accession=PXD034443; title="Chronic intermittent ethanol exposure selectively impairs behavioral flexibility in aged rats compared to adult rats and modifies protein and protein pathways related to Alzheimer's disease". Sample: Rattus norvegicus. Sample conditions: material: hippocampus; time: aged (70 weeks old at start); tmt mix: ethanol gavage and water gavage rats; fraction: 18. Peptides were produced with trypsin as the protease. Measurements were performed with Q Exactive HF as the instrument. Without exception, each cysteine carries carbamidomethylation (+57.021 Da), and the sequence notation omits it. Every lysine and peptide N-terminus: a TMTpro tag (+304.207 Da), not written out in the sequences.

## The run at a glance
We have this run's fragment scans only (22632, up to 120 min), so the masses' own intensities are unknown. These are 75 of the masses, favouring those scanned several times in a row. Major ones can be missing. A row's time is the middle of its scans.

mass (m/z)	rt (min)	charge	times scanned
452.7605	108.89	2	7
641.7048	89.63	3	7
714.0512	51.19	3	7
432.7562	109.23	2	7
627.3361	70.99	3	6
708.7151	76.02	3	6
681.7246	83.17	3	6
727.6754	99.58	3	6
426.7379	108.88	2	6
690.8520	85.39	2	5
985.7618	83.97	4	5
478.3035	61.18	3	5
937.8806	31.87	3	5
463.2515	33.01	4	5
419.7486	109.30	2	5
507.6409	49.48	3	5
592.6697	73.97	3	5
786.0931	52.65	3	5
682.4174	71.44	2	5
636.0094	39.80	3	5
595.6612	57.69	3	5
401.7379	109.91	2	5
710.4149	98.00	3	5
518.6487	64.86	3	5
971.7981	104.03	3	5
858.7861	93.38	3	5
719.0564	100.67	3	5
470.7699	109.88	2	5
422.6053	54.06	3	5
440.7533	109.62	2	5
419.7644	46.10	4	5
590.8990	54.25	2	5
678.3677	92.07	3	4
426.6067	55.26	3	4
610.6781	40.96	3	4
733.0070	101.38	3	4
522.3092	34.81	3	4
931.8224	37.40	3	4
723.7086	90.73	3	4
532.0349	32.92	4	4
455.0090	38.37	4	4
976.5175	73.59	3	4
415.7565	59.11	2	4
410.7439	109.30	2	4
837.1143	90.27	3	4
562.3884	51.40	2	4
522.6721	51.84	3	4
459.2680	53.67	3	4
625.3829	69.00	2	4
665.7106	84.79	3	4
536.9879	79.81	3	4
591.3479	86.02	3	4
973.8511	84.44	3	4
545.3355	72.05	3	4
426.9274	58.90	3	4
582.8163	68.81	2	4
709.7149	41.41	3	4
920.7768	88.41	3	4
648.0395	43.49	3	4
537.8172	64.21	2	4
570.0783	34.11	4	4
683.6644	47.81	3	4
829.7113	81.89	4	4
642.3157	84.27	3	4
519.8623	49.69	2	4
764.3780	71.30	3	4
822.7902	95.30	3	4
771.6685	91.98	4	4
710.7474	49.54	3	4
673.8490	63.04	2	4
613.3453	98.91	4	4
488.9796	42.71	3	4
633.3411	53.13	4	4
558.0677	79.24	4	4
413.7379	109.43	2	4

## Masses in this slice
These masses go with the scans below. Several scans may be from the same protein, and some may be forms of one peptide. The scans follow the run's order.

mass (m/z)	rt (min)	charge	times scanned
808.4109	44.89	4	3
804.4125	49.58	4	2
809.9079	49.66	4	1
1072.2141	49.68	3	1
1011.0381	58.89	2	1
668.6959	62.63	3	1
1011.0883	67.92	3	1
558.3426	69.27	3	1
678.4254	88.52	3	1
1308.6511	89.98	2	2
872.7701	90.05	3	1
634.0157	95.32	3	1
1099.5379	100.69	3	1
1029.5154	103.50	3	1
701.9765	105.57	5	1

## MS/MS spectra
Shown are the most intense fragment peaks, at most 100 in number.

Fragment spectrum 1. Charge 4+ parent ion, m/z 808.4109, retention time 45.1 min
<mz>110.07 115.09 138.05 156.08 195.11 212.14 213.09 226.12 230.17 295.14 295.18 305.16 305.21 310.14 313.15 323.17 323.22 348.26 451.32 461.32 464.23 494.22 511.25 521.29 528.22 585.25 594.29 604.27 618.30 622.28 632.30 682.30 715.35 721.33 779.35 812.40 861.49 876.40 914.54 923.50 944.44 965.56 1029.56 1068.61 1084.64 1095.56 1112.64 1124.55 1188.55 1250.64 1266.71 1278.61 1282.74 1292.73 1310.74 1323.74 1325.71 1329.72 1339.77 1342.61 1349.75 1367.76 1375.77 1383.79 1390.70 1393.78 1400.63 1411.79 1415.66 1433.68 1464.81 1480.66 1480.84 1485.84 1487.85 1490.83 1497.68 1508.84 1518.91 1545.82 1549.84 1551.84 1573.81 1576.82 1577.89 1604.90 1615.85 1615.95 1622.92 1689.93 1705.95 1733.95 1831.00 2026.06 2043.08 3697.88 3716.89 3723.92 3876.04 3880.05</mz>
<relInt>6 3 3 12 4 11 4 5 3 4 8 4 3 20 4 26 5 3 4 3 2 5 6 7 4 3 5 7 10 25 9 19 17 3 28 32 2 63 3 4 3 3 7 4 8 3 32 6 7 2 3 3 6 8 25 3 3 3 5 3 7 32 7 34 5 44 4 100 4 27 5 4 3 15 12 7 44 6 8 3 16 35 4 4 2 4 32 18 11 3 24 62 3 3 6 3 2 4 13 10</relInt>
Best match: RPTTPGPTPTTPPQPPDPSQPPPGPM[+15.9949]QH (very high)
Protein: E3 ubiquitin-protein ligase PPP1R11 (Ppp1r11, Q6MFY6)
Explained peaks: 110.07 imm(H), 156.08 y1+, 195.11 int(PP), 213.09 int(PD), 226.12 int(PQ), 295.14 int(PSQ-H2O), 305.21 cleaved tag, 310.14 int(PPD), 313.15 int(PSQ), 323.17 int(PPQ), 461.32 b1+, 464.23 y4-CH4SO+, 494.22 y9-NH3++, 528.22 y4+, 585.25 y5+, 618.30 y6-CH4SO+, 622.28 int(PPDPSQ), 632.30 int(PPQPPD), 682.30 y6+, 715.35 y7-CH4SO+, 779.35 y7+, 812.40 y8-CH4SO+, 876.40 y8+, 914.54 b6+, 1084.64 a8+, 1112.64 b8+, 1124.55 y11-CH4SO+, 1188.55 y11+, 1282.74 a10+, 1292.73 b10-H2O+, 1310.74 b10+, 1383.79 a11+, 1393.78 b11-H2O+, 1400.63 y13+, 1411.79 b11+, 1433.68 y14-CH4SO+, 1480.66 y14-NH3+, 1480.84 a12+, 1490.83 b12-H2O+, 1497.68 y14+, 1508.84 b12+, 1705.95 a14+, 1733.95 b14+, 1831.00 b15+, 2026.06 b17-NH3+, 2043.08 b17+

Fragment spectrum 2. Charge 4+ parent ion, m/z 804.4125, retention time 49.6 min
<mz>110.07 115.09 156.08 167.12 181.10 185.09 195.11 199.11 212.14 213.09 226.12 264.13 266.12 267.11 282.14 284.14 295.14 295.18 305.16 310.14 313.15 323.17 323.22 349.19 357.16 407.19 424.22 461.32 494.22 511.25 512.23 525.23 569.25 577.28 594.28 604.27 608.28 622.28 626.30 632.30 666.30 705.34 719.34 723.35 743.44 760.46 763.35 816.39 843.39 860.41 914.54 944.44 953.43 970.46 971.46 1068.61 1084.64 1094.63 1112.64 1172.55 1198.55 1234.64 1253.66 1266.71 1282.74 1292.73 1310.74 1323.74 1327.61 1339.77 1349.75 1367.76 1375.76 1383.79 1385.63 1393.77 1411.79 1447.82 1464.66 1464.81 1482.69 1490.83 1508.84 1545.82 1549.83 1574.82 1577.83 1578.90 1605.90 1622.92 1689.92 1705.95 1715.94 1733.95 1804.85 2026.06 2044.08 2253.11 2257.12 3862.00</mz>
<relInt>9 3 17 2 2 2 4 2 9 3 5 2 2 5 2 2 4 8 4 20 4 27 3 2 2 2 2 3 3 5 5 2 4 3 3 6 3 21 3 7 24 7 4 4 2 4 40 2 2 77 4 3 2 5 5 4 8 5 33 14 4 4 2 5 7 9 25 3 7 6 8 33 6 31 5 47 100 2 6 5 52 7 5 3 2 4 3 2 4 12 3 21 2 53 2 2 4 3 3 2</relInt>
Against scan 1, the neutral mass is about 15.99 Da lighter. Shared peaks include that scan's b1+, b6+, b8+, b10+, b11+, b12+, b14+ and y1+. Shifted by that mass: that scan's y4+ to 512.23, y5+ to 569.25, y6+ to 666.30, y7+ to 763.35, y8+ to 860.41.
Best match: RPTTPGPTPTTPPQPPDPSQPPPGPMQH (very high)
Protein: E3 ubiquitin-protein ligase PPP1R11 (Ppp1r11, Q6MFY6)
Explained peaks: 110.07 imm(H), 156.08 y1+, 167.12 int(PP-CO), 181.10 int(PT-H2O), 185.09 int(PS), 195.11 int(PP), 199.11 int(PT), 213.09 int(PD), 226.12 int(PQ), 266.12 y2-H2O+, 267.11 y2-NH3+, 284.14 y2+, 295.14 int(PSQ-H2O), 310.14 int(PPD), 313.15 int(PSQ), 323.17 int(PPQ), 349.19 int(PPPG), 357.16 int(PMQ), 407.19 int(PPDP), 424.22 int(TPPQ), 461.32 b1+, 494.22 int(PPDPS), 512.23 y4+, 525.23 int(PDPSQ), 569.25 y5+, 577.28 int(PPPGPM), 608.28 int(PPGPMQ), 622.28 int(PPDPSQ), 632.30 int(PPQPPD), 666.30 y6+, 743.44 b4-NH3+, 760.46 b4+, 763.35 y7+, 843.39 y8-NH3+, 860.41 y8+, 914.54 b6+, 944.44 y18-NH3++, 1084.64 a8+, 1094.63 b8-H2O+, 1112.64 b8+, 1172.55 y11+, 1282.74 a10+, 1292.73 b10-H2O+, 1310.74 b10+, 1383.79 a11+, 1393.77 b11-H2O+, 1411.79 b11+, 1464.66 y14-NH3+, 1490.83 b12-H2O+, 1508.84 b12+, 1605.90 b13+, 1705.95 a14+, 1715.94 b14-H2O+, 1733.95 b14+, 2026.06 b17-NH3+

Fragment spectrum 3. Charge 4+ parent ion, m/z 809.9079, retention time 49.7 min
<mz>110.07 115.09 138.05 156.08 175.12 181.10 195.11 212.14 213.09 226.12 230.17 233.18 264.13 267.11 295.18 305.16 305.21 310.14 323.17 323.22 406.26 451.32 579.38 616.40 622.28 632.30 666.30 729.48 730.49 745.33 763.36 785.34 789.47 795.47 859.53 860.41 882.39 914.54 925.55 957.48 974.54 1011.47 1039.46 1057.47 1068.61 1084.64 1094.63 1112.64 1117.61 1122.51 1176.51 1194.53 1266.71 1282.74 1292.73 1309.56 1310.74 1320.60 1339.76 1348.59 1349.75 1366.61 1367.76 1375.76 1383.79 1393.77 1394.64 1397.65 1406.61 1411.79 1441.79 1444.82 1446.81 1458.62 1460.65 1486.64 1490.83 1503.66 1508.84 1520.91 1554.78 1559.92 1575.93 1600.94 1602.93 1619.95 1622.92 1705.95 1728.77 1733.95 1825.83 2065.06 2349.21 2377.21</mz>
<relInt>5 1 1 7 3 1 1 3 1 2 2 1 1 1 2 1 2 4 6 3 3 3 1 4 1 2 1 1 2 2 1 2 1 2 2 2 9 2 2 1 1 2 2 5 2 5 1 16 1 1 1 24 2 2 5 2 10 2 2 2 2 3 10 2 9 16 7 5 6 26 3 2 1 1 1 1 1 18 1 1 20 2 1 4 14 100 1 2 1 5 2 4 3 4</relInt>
Best match: RPTTPGPTPTTPPQPPDPSQPPPGPMQH plus a sodium ion in place of a proton (+21.982 Da), site not determined (low)
Protein: E3 ubiquitin-protein ligase PPP1R11 (Ppp1r11, Q6MFY6), if the peptide is right
Explained peaks: 110.07 imm(H), 156.08 y1+, 267.11 y2-NH3+, 305.21 cleaved tag, 323.17 int(PPQ), 666.30 y6+, 763.36 y7+, 860.41 y8+, 914.54 b6+, 1084.64 a8+, 1094.63 b8-H2O+, 1112.64 b8+, 1282.74 a10+, 1292.73 b10-H2O+, 1309.56 y12+, 1310.74 b10+, 1383.79 a11+, 1393.77 b11-H2O+, 1406.61 y13+, 1411.79 b11+, 1486.64 y14-NH3+, 1490.83 b12-H2O+, 1503.66 y14+, 1508.84 b12+, 1705.95 a14+, 1728.77 y16+, 1733.95 b14+, 1825.83 y17+, 2065.06 b17+, 2349.21 a20+, 2377.21 b20+

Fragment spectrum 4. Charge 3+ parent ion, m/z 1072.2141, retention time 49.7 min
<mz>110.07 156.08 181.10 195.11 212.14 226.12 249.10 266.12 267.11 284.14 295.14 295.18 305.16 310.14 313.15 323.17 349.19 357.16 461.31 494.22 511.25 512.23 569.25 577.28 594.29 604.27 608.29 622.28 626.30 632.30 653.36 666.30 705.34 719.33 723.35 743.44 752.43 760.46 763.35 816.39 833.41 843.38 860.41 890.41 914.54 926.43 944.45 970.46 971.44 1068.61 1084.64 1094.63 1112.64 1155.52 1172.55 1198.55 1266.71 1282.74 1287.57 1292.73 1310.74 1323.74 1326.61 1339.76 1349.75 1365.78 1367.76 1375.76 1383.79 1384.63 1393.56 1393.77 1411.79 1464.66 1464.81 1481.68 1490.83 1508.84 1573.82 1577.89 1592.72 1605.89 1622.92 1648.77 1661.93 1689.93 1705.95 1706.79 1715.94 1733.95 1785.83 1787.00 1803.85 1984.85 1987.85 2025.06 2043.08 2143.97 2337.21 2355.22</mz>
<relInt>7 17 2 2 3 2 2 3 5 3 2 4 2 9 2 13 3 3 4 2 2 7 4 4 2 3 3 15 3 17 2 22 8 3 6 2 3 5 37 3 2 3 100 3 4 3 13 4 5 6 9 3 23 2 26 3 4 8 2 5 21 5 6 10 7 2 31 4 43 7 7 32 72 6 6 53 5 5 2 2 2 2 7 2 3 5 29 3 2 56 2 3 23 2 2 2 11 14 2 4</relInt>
The same neutral mass as scan 2, at another charge and at about the same time. Shared peaks include scan 2's y1+, y2+, y4+, y5+, y6+, y7+, y8+ and y11+.
Best match: RPTTPGPTPTTPPQPPDPSQPPPGPMQH (very high)
Protein: E3 ubiquitin-protein ligase PPP1R11 (Ppp1r11, Q6MFY6)
Explained peaks: 110.07 imm(H), 156.08 y1+, 195.11 int(PP), 226.12 int(PQ), 266.12 y2-H2O+, 267.11 y2-NH3+, 284.14 y2+, 295.14 int(PSQ-H2O), 310.14 int(PPD), 313.15 int(PSQ), 323.17 int(PPQ), 349.19 int(PPPG), 357.16 int(PMQ), 461.31 b1+, 494.22 int(PPDPS), 512.23 y4+, 569.25 y5+, 577.28 int(PPPGPM), 608.29 int(PPGPMQ), 622.28 int(PPDPSQ), 632.30 int(PPQPPD), 666.30 y6+, 743.44 b4-NH3+, 760.46 b4+, 763.35 y7+, 843.38 y8-NH3+, 860.41 y8+, 914.54 b6+, 944.45 y18-NH3++, 971.44 y9-NH3+, 1084.64 a8+, 1094.63 b8-H2O+, 1112.64 b8+, 1155.52 y11-NH3+, 1172.55 y11+, 1282.74 a10+, 1287.57 y12+, 1292.73 b10-H2O+, 1310.74 b10+, 1383.79 a11+, 1384.63 y13+, 1393.77 b11-H2O+, 1411.79 b11+, 1464.66 y14-NH3+, 1481.68 y14+, 1490.83 b12-H2O+, 1508.84 b12+, 1577.89 a13+, 1592.72 y15-NH3+, 1605.89 b13+, 1705.95 a14+, 1706.79 y16+, 1715.94 b14-H2O+, 1733.95 b14+, 1785.83 y17-H2O+, 1803.85 y17+, 2025.06 b17-H2O+, 2043.08 b17+, 2337.21 b20-H2O+, 2355.22 b20+

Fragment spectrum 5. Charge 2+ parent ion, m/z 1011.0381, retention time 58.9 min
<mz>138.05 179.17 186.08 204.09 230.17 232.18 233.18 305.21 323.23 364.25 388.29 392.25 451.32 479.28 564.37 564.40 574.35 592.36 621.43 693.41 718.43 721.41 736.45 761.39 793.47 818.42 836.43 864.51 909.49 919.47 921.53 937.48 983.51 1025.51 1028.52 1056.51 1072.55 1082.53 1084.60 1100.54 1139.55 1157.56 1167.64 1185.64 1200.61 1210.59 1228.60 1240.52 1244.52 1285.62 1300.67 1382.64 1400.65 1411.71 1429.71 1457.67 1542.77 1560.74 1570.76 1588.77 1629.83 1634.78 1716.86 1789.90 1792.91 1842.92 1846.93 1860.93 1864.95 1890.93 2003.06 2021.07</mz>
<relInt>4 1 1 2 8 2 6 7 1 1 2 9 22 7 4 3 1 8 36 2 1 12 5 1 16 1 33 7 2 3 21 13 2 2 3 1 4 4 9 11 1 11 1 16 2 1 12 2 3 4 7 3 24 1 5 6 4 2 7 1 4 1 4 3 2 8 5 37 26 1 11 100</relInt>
Best match: SSLEDTYGAGDGLK (very high)
Protein: IQ motif and Sec7 domain ArfGEF 2 (Iqsec2, A0A8I6GKX8)
Explained peaks: 305.21 cleaved tag, 364.25 a1+, 392.25 b1+, 451.32 y1+, 479.28 b2+, 564.37 a3+, 564.40 y2+, 574.35 b3-H2O+, 592.36 b3+, 621.43 y3+, 693.41 a4+, 721.41 b4+, 736.45 y4+, 793.47 y5+, 818.42 b5-H2O+, 836.43 b5+, 864.51 y6+, 909.49 a6+, 919.47 b6-H2O+, 921.53 y7+, 937.48 b6+, 1072.55 a7+, 1082.53 b7-H2O+, 1084.60 y8+, 1100.54 b7+, 1139.55 b8-H2O+, 1157.56 b8+, 1167.64 y9-H2O+, 1185.64 y9+, 1200.61 a9+, 1210.59 b9-H2O+, 1228.60 b9+, 1285.62 b10+, 1300.67 y10+, 1382.64 b11-H2O+, 1400.65 b11+, 1411.71 y11-H2O+, 1429.71 y11+, 1457.67 b12+, 1570.76 b13+, 1629.83 y13+, 2021.07 precursor+

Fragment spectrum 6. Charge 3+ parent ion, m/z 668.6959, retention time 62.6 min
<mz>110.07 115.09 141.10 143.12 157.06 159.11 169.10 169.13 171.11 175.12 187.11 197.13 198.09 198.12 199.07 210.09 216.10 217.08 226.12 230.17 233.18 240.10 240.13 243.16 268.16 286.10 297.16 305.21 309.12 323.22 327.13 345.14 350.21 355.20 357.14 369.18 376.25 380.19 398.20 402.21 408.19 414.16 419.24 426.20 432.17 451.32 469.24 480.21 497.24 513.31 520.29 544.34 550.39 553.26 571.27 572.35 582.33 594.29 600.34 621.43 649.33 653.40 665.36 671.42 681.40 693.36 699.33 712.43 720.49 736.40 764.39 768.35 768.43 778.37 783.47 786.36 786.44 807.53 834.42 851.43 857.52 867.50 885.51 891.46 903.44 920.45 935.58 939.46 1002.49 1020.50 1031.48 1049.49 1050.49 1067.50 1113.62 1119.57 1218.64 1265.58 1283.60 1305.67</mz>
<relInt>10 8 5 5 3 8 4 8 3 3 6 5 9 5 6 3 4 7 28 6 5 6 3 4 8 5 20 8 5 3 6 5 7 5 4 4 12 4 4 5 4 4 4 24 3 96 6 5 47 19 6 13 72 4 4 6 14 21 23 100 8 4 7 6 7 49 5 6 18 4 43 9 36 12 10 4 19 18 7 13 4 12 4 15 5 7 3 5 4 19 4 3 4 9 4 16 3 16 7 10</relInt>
Best match: AHSVSVVELEETPFR (very high)
Protein: Apoptosis-inducing factor 3 (Aifm3, D3ZF03)
Explained peaks: 110.07 imm(H), 175.12 y1+, 305.21 cleaved tag, 350.21 b4++, 376.25 b1+, 402.21 y3-NH3+, 419.24 y3+, 513.31 b2+, 520.29 y4+, 572.35 a3+, 582.33 b3-H2O+, 600.34 b3+, 649.33 y5+, 681.40 b4-H2O+, 768.43 b5-H2O+, 778.37 y6+, 786.44 b5+, 857.52 a6+, 867.50 b6-H2O+, 885.51 b6+, 891.46 y7+, 1002.49 y8-H2O+, 1020.50 y8+, 1113.62 b8+, 1119.57 y9+, 1218.64 y10+, 1305.67 y11+

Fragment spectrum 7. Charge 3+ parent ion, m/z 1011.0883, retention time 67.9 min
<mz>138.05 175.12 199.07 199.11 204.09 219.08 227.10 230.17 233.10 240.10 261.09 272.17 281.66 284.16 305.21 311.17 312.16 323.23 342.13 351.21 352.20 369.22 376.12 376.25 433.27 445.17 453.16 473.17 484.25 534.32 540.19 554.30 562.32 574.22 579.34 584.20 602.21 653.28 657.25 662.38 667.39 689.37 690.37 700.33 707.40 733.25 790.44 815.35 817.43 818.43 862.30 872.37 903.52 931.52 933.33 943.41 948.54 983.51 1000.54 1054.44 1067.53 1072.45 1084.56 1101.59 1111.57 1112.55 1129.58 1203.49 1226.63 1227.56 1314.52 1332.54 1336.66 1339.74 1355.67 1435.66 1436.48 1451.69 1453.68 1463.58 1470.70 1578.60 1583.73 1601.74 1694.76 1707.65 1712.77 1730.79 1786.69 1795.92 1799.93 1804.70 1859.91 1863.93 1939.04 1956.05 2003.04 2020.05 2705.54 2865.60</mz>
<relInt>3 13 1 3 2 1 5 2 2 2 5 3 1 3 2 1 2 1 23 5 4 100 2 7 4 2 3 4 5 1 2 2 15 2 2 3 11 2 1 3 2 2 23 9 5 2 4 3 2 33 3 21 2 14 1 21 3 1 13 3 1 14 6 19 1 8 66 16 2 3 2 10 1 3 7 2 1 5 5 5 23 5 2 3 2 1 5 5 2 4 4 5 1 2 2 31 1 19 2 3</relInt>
Best match: no peptide assigned

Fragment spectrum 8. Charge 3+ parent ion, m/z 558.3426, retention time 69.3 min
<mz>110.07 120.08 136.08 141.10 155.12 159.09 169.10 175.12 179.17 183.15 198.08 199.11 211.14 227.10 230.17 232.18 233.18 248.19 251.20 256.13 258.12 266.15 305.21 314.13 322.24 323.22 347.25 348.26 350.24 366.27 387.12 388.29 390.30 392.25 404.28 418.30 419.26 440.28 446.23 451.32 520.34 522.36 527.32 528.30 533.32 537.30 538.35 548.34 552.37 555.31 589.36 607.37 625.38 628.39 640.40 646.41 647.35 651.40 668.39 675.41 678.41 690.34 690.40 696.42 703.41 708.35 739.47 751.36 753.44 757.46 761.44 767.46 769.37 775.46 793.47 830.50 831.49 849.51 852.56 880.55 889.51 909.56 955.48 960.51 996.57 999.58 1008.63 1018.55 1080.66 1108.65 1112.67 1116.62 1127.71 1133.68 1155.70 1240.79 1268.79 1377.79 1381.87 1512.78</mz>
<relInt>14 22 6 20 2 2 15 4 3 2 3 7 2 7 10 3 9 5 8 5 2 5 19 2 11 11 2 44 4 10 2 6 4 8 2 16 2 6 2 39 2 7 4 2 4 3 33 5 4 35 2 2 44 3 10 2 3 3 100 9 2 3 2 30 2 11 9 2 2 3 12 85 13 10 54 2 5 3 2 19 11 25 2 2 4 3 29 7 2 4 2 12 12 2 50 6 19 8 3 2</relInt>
Best match: SYLVLPASSK (very high)
Protein: Contactin associated protein family member 4 (Cntnap4, A0ABK0L7V6)
Explained peaks: 136.08 imm(Y), 141.10 int(PA-CO), 169.10 int(PA), 183.15 int(LP-CO), 211.14 int(LP), 256.13 int(PAS), 305.21 cleaved tag, 392.25 b1+, 451.32 y1+, 520.34 y2-H2O+, 527.32 a2+, 537.30 b2-H2O+, 538.35 y2+, 555.31 b2+, 607.37 y3-H2O+, 625.38 y3+, 640.40 a3+, 668.39 b3+, 678.41 y4-H2O+, 696.42 y4+, 739.47 a4+, 767.46 b4+, 775.46 y5-H2O+, 793.47 y5+, 852.56 a5+, 880.55 b5+

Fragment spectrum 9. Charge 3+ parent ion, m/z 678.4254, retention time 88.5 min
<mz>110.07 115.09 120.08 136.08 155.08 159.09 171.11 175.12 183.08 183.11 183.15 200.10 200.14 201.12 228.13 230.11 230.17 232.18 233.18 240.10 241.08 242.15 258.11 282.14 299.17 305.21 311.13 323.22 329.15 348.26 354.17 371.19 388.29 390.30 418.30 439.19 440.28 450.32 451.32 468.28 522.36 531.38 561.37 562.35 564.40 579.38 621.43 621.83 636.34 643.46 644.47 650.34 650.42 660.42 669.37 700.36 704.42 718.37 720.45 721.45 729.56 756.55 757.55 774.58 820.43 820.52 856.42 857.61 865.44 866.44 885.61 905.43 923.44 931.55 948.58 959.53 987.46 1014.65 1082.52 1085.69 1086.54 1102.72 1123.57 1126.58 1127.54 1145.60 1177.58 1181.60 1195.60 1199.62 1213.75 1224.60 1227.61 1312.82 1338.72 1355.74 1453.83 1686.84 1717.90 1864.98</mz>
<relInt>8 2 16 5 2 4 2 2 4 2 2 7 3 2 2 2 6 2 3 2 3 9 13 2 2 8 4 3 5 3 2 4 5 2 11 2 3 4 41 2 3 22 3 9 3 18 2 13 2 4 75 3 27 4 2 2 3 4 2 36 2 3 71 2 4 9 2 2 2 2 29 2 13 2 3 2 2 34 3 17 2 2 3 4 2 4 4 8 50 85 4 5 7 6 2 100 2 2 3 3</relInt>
Best match: LLLLQEAQVAAQK (very high)
Protein: Ciliary rootlet coiled-coil, rootletin family member 2 (Crocc2, A0A8I6ABS7)
Explained peaks: 171.11 int(VA), 200.10 int(AQ), 200.14 int(QV-CO), 228.13 int(QV), 230.11 int(QE-CO), 240.10 int(QE-H2O), 242.15 int(LQ), 258.11 int(QE), 299.17 int(AQV), 305.21 cleaved tag, 311.13 int(QEA-H2O), 329.15 int(QEA), 371.19 int(LQE), 390.30 a1+, 418.30 b1+, 451.32 y1+, 531.38 b2+, 561.37 y2-H2O+, 562.35 y2-NH3+, 579.38 y2+, 644.47 b3+, 650.42 y3+, 704.42 y4-NH3+, 721.45 y4+, 729.56 a4+, 757.55 b4+, 820.52 y5+, 857.61 a5+, 885.61 b5+, 931.55 y6-NH3+, 948.58 y6+, 1014.65 b6+, 1085.69 b7+, 1213.75 b8+, 1312.82 b9+

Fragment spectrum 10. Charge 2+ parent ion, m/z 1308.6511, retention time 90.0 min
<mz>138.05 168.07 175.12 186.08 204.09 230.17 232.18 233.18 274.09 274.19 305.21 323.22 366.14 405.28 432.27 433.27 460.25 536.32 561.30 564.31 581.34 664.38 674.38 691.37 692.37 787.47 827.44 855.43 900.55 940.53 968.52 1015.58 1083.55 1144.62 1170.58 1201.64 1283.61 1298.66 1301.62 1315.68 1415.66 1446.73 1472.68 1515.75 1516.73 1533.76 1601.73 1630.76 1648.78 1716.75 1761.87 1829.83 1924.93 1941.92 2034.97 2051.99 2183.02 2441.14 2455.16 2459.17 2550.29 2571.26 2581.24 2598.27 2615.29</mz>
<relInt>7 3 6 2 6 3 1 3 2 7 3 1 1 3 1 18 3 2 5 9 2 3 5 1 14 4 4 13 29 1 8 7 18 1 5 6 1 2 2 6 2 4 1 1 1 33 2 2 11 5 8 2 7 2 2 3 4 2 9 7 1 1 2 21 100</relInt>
Best match: QMQYLDSMNGEDLLLTGEVR (very high)
Protein: RCG37273, isoform CRA_a (Uqcc1, M0RAB6)
Explained peaks: 175.12 y1+, 274.19 y2+, 305.21 cleaved tag, 405.28 a1+, 433.27 b1+, 460.25 y4+, 536.32 a2+, 561.30 y5+, 564.31 b2+, 664.38 a3+, 674.38 y6+, 692.37 b3+, 787.47 y7+, 827.44 a4+, 855.43 b4+, 900.55 y8+, 940.53 a5+, 968.52 b5+, 1015.58 y9+, 1083.55 b6+, 1144.62 y10+, 1170.58 b7+, 1201.64 y11+, 1283.61 b8-H2O+, 1298.66 y12-NH3+, 1301.62 b8+, 1315.68 y12+, 1415.66 b9+, 1446.73 y13+, 1472.68 b10+, 1515.75 y14-H2O+, 1516.73 y14-NH3+, 1533.76 y14+, 1601.73 b11+, 1630.76 y15-H2O+, 1648.78 y15+, 1716.75 b12+, 1761.87 y16+, 1829.83 b13+, 1924.93 y17+, 2034.97 y18-H2O+

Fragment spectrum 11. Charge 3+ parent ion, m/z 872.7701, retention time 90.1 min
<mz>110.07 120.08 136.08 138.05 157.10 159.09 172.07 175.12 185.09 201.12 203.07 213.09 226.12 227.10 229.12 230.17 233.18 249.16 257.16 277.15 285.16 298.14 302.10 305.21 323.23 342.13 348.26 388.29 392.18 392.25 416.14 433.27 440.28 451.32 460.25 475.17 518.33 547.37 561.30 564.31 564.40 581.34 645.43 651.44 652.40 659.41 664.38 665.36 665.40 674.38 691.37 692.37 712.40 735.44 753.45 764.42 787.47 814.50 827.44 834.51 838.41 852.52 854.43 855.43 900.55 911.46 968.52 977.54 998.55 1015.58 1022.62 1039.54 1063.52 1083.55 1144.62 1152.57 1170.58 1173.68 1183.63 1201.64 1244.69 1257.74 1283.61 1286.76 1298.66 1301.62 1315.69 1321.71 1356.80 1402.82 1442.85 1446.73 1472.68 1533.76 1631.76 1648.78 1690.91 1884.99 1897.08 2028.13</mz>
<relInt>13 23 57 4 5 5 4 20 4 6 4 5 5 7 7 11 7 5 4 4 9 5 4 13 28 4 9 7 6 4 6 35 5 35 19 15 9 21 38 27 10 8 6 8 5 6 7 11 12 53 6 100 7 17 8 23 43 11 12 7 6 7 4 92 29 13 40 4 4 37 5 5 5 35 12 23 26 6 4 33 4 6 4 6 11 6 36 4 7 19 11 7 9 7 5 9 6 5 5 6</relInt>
The same neutral mass as scan 10, in a different charge state and at about the same time. Recurring here: that scan's y8+, y9+, y10+, y11+, y12+, y13+, y14+ and y15+.
Best match: QMQYLDSMNGEDLLLTGEVR (very high)
Protein: RCG37273, isoform CRA_a (Uqcc1, M0RAB6)
Explained peaks: 136.08 imm(Y), 172.07 int(NG), 175.12 y1+, 201.12 int(LD-CO), 203.07 int(DS), 229.12 int(LD), 249.16 int(YL-CO), 257.16 y2-NH3+, 277.15 int(YL), 302.10 int(GED), 305.21 cleaved tag, 392.18 int(YLD), 416.14 int(NGED), 433.27 b1+, 460.25 y4+, 561.30 y5+, 564.31 b2+, 664.38 a3+, 674.38 y6+, 692.37 b3+, 787.47 y7+, 827.44 a4+, 838.41 b4-NH3+, 855.43 b4+, 900.55 y8+, 968.52 b5+, 998.55 y9-NH3+, 1015.58 y9+, 1083.55 b6+, 1144.62 y10+, 1152.57 b7-H2O+, 1170.58 b7+, 1183.63 y11-H2O+, 1201.64 y11+, 1283.61 b8-H2O+, 1298.66 y12-NH3+, 1301.62 b8+, 1315.69 y12+, 1446.73 y13+, 1472.68 b10+, 1533.76 y14+, 1631.76 y15-NH3+, 1648.78 y15+

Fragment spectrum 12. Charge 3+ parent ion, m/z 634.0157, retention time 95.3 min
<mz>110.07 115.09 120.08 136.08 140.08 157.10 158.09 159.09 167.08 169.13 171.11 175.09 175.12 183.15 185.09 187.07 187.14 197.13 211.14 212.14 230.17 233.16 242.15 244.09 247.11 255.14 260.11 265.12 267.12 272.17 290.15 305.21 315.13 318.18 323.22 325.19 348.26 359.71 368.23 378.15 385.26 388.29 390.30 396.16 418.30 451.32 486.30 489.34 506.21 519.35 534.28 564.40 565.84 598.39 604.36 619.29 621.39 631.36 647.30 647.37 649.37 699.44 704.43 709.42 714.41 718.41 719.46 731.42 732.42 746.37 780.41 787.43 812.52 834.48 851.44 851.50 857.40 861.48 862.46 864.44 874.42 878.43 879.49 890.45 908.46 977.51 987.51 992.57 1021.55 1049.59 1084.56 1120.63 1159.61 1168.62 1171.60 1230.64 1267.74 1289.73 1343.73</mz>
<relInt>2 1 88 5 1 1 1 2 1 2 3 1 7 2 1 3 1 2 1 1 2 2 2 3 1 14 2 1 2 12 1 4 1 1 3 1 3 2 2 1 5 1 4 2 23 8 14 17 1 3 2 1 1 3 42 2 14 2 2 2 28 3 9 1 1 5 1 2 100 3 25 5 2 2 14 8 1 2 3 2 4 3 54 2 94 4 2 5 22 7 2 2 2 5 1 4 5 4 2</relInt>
Best match: IADQFLGAMYTLPR (very high)
Protein: Lysine-specific histone demethylase (Kdm1a, A0ABK0LI04)
Explained peaks: 120.08 imm(F), 136.08 imm(Y), 158.09 y1-NH3+, 171.11 int(LG), 175.12 y1+, 183.15 int(LP-CO), 187.07 int(AD), 211.14 int(LP), 242.15 int(LGA), 244.09 int(DQ), 247.11 int(YT-H2O), 255.14 y2-NH3+, 260.11 int(GAM), 265.12 int(YT), 272.17 y2+, 305.21 cleaved tag, 315.13 int(ADQ), 318.18 int(FLG), 325.19 y5++, 368.23 y3-NH3+, 378.15 int(MYT-H2O), 385.26 y3+, 390.30 a1+, 396.16 int(MYT), 418.30 b1+, 486.30 y4+, 489.34 b2+, 604.36 b3+, 631.36 y5-H2O+, 649.37 y5+, 704.43 a4+, 714.41 b4-H2O+, 732.42 b4+, 780.41 y6+, 851.44 y7+, 851.50 a5+, 861.48 b5-H2O+, 862.46 b5-NH3+, 879.49 b5+, 890.45 y8-H2O+, 908.46 y8+, 992.57 b6+, 1021.55 y9+, 1049.59 b7+, 1120.63 b8+, 1168.62 y10+
Likely co-fragmented peptide: DNIACVILTFK, 3+, precursor 634.71. Ions: 451.32 y1+, 534.28 b2+, 598.39 y2+, 647.37 b3+, 699.44 y3+, 718.41 b4+, 812.52 y4+, 878.43 b5+, 977.51 b6+

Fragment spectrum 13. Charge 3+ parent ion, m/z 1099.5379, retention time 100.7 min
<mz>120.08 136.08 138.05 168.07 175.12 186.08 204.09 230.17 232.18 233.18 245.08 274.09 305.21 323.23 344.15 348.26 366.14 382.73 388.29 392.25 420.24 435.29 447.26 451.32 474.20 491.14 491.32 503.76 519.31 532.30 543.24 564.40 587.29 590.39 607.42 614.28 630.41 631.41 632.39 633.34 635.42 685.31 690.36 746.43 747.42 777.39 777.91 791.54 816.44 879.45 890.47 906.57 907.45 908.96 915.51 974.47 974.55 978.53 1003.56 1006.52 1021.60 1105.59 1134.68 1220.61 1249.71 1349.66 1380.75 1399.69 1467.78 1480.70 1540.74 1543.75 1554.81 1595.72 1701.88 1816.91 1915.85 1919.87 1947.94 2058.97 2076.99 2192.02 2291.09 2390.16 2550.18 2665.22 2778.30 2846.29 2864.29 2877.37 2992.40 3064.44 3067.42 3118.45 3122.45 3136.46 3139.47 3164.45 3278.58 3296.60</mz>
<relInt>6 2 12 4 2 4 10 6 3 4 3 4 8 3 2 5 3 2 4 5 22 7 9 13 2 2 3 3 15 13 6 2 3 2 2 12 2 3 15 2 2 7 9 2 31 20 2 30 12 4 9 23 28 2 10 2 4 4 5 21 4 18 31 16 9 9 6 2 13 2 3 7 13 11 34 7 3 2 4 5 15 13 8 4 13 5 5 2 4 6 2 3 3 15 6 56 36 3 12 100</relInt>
Best match: DVLDCVVDEMDFSSMDLDDALRK (very high)
Protein: IQ motif and Sec7 domain ArfGEF 2 (Iqsec2, A0A8I6GKX8)
Explained peaks: 120.08 imm(F), 245.08 int(DE), 305.21 cleaved tag, 344.15 int(VDE), 392.25 a1+, 420.24 b1+, 451.32 y1+, 474.20 int(DCVV), 491.14 int(DEMD), 491.32 a2+, 519.31 b2+, 590.39 y2-NH3+, 607.42 y2+, 632.39 b3+, 747.42 b4+, 777.91 y11++, 791.54 y4+, 879.45 a5+, 906.57 y5+, 907.45 b5+, 908.96 y13++, 978.53 a6+, 1006.52 b6+, 1021.60 y6+, 1105.59 b7+, 1134.68 y7+, 1220.61 b8+, 1249.71 y8+, 1349.66 b9+, 1380.75 y9+, 1467.78 y10+, 1480.70 b10+, 1554.81 y11+, 1595.72 b11+, 1701.88 y12+, 1816.91 y13+, 1947.94 y14+, 2058.97 y15-H2O+, 2076.99 y15+, 2192.02 y16+, 2291.09 y17+, 2390.16 y18+, 2550.18 y19+, 2665.22 y20+, 2778.30 y21+, 2846.29 b22+, 2877.37 y22+, 3296.60 precursor+

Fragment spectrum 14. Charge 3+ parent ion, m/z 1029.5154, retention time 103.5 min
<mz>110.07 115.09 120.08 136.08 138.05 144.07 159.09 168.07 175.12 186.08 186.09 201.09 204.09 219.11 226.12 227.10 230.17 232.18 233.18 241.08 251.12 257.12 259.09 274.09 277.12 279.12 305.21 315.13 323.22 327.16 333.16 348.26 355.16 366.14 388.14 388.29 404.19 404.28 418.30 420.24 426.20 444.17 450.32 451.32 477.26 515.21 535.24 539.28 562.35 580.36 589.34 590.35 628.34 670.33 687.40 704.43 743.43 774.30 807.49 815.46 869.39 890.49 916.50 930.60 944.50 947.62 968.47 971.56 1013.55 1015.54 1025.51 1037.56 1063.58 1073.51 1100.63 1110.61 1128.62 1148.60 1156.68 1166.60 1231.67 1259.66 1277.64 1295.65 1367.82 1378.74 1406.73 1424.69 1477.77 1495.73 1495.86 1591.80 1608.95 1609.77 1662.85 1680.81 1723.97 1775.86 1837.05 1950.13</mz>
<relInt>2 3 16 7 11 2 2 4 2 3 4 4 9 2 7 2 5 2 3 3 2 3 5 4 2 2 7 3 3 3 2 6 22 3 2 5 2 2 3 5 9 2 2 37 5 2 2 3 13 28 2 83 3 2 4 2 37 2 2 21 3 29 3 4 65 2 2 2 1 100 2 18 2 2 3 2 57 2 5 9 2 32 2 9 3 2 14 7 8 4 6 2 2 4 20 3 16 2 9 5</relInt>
Best match: DGLPQEALMFANAEEEFFYEK (very high)
Protein: BRCA2 and CDKN1A interacting protein (Bccip, D3ZB65)
Explained peaks: 120.08 imm(F), 136.08 imm(Y), 186.09 int(AN), 201.09 int(EA), 219.11 int(FA), 226.12 int(PQ), 241.08 int(EE-H2O), 251.12 int(MF-CO), 257.12 int(ANA), 259.09 int(EE), 277.12 int(EF), 279.12 int(MF), 305.21 cleaved tag, 315.13 int(NAE), 333.16 int(FAN), 355.16 int(PQE), 388.14 int(EEE), 404.19 int(FANA), 420.24 b1+, 426.20 int(PQEA), 444.17 int(NAEE), 451.32 y1+, 477.26 b2+, 539.28 int(PQEAL), 562.35 a3+, 580.36 y2+, 590.35 b3+, 670.33 int(PQEALM), 687.40 b4+, 743.43 y3+, 815.46 b5+, 890.49 y4+, 916.50 a6+, 944.50 b6+, 1015.54 b7+, 1037.56 y5+, 1100.63 a8+, 1110.61 b8-H2O+, 1128.62 b8+, 1148.60 y6-H2O+, 1166.60 y6+, 1231.67 a9+, 1259.66 b9+, 1277.64 y7-H2O+, 1295.65 y7+, 1378.74 a10+, 1406.73 b10+, 1424.69 y8+, 1477.77 b11+, 1495.73 y9+, 1591.80 b12+, 1609.77 y10+, 1662.85 b13+, 1680.81 y11+

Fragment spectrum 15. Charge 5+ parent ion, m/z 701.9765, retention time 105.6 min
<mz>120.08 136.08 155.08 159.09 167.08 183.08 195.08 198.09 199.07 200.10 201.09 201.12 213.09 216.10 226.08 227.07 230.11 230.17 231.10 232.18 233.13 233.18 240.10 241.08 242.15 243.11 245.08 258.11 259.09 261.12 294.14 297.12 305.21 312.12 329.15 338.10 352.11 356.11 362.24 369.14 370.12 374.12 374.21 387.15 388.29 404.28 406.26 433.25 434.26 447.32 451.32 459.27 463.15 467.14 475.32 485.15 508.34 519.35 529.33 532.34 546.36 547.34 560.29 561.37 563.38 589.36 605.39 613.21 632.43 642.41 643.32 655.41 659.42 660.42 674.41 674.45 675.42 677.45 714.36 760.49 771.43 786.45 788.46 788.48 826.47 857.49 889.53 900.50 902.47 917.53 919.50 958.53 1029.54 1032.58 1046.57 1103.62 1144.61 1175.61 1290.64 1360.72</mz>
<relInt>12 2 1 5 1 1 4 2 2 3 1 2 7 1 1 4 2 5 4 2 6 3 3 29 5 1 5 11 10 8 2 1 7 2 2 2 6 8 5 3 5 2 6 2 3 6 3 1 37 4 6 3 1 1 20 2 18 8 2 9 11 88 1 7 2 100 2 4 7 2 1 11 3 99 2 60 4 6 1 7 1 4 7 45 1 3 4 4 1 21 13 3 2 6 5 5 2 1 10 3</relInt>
Best match: VAAQNMLAQEAEINTVPYLWTAMFGK with an M+1 precursor (very high)
Protein: Apoptosis-inducing factor 3 (Aifm3, D3ZF03)
Explained peaks: 120.08 imm(F), 136.08 imm(Y), 159.09 imm(W), 305.21 cleaved tag, 404.28 b1+, 447.32 a2+, 451.32 y1+, 475.32 b2+, 508.34 y2+, 546.36 b3+, 655.41 y3+, 674.41 b4+, 675.42 b4+ iso1, 771.43 b5-NH3+, 786.45 y4+, 788.46 b5+, 857.49 y5+, 902.47 b6-NH3+, 919.50 b6+, 958.53 y6+, 1032.58 b7+, 1103.62 b8+, 1144.61 y7+, 1360.72 b10+

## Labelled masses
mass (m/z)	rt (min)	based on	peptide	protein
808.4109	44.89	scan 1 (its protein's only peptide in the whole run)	RPTTPGPTPTTPPQPPDPSQPPPGPM[+15.9949]QH	Ppp1r11 (rests on one peptide)
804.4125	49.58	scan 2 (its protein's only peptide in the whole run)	RPTTPGPTPTTPPQPPDPSQPPPGPMQH	Ppp1r11 (rests on one peptide)
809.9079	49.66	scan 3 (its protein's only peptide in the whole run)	RPTTPGPTPTTPPQPPDPSQPPPGPMQH, carrying a sodium ion in place of a proton (+21.982 Da) at an undetermined site (only a guess)	Ppp1r11, if the peptide is right (rests on one peptide)
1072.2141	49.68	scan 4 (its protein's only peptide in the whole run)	RPTTPGPTPTTPPQPPDPSQPPPGPMQH	Ppp1r11 (rests on one peptide)
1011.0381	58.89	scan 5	SSLEDTYGAGDGLK	Iqsec2
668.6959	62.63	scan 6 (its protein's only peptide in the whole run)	AHSVSVVELEETPFR	Aifm3 (rests on one peptide)
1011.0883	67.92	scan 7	no label	-
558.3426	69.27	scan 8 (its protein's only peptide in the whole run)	SYLVLPASSK	Cntnap4 (rests on one peptide)
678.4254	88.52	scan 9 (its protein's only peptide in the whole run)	LLLLQEAQVAAQK	Crocc2 (rests on one peptide)
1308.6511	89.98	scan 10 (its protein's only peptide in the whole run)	QMQYLDSMNGEDLLLTGEVR	Uqcc1 (rests on one peptide)
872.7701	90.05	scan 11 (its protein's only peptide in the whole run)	QMQYLDSMNGEDLLLTGEVR	Uqcc1 (rests on one peptide)
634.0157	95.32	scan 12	IADQFLGAMYTLPR	Kdm1a
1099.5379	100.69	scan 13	DVLDCVVDEMDFSSMDLDDALRK	Iqsec2
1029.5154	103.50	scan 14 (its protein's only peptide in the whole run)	DGLPQEALMFANAEEEFFYEK	Bccip (rests on one peptide)
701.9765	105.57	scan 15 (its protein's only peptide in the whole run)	VAAQNMLAQEAEINTVPYLWTAMFGK with an M+1 precursor	Aifm3 (rests on one peptide)

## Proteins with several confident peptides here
- Scans 5 and 13: 2 peptides of IQ motif and Sec7 domain ArfGEF 2 (Iqsec2, A0A8I6GKX8). These scans cover residues 817-839 and 1123-1136 of its 1488 residues.
- Scans 6 and 15: 2 peptides of Apoptosis-inducing factor 3 (Aifm3, D3ZF03). These scans cover residues 354-368 and 494-519 of its 604 residues.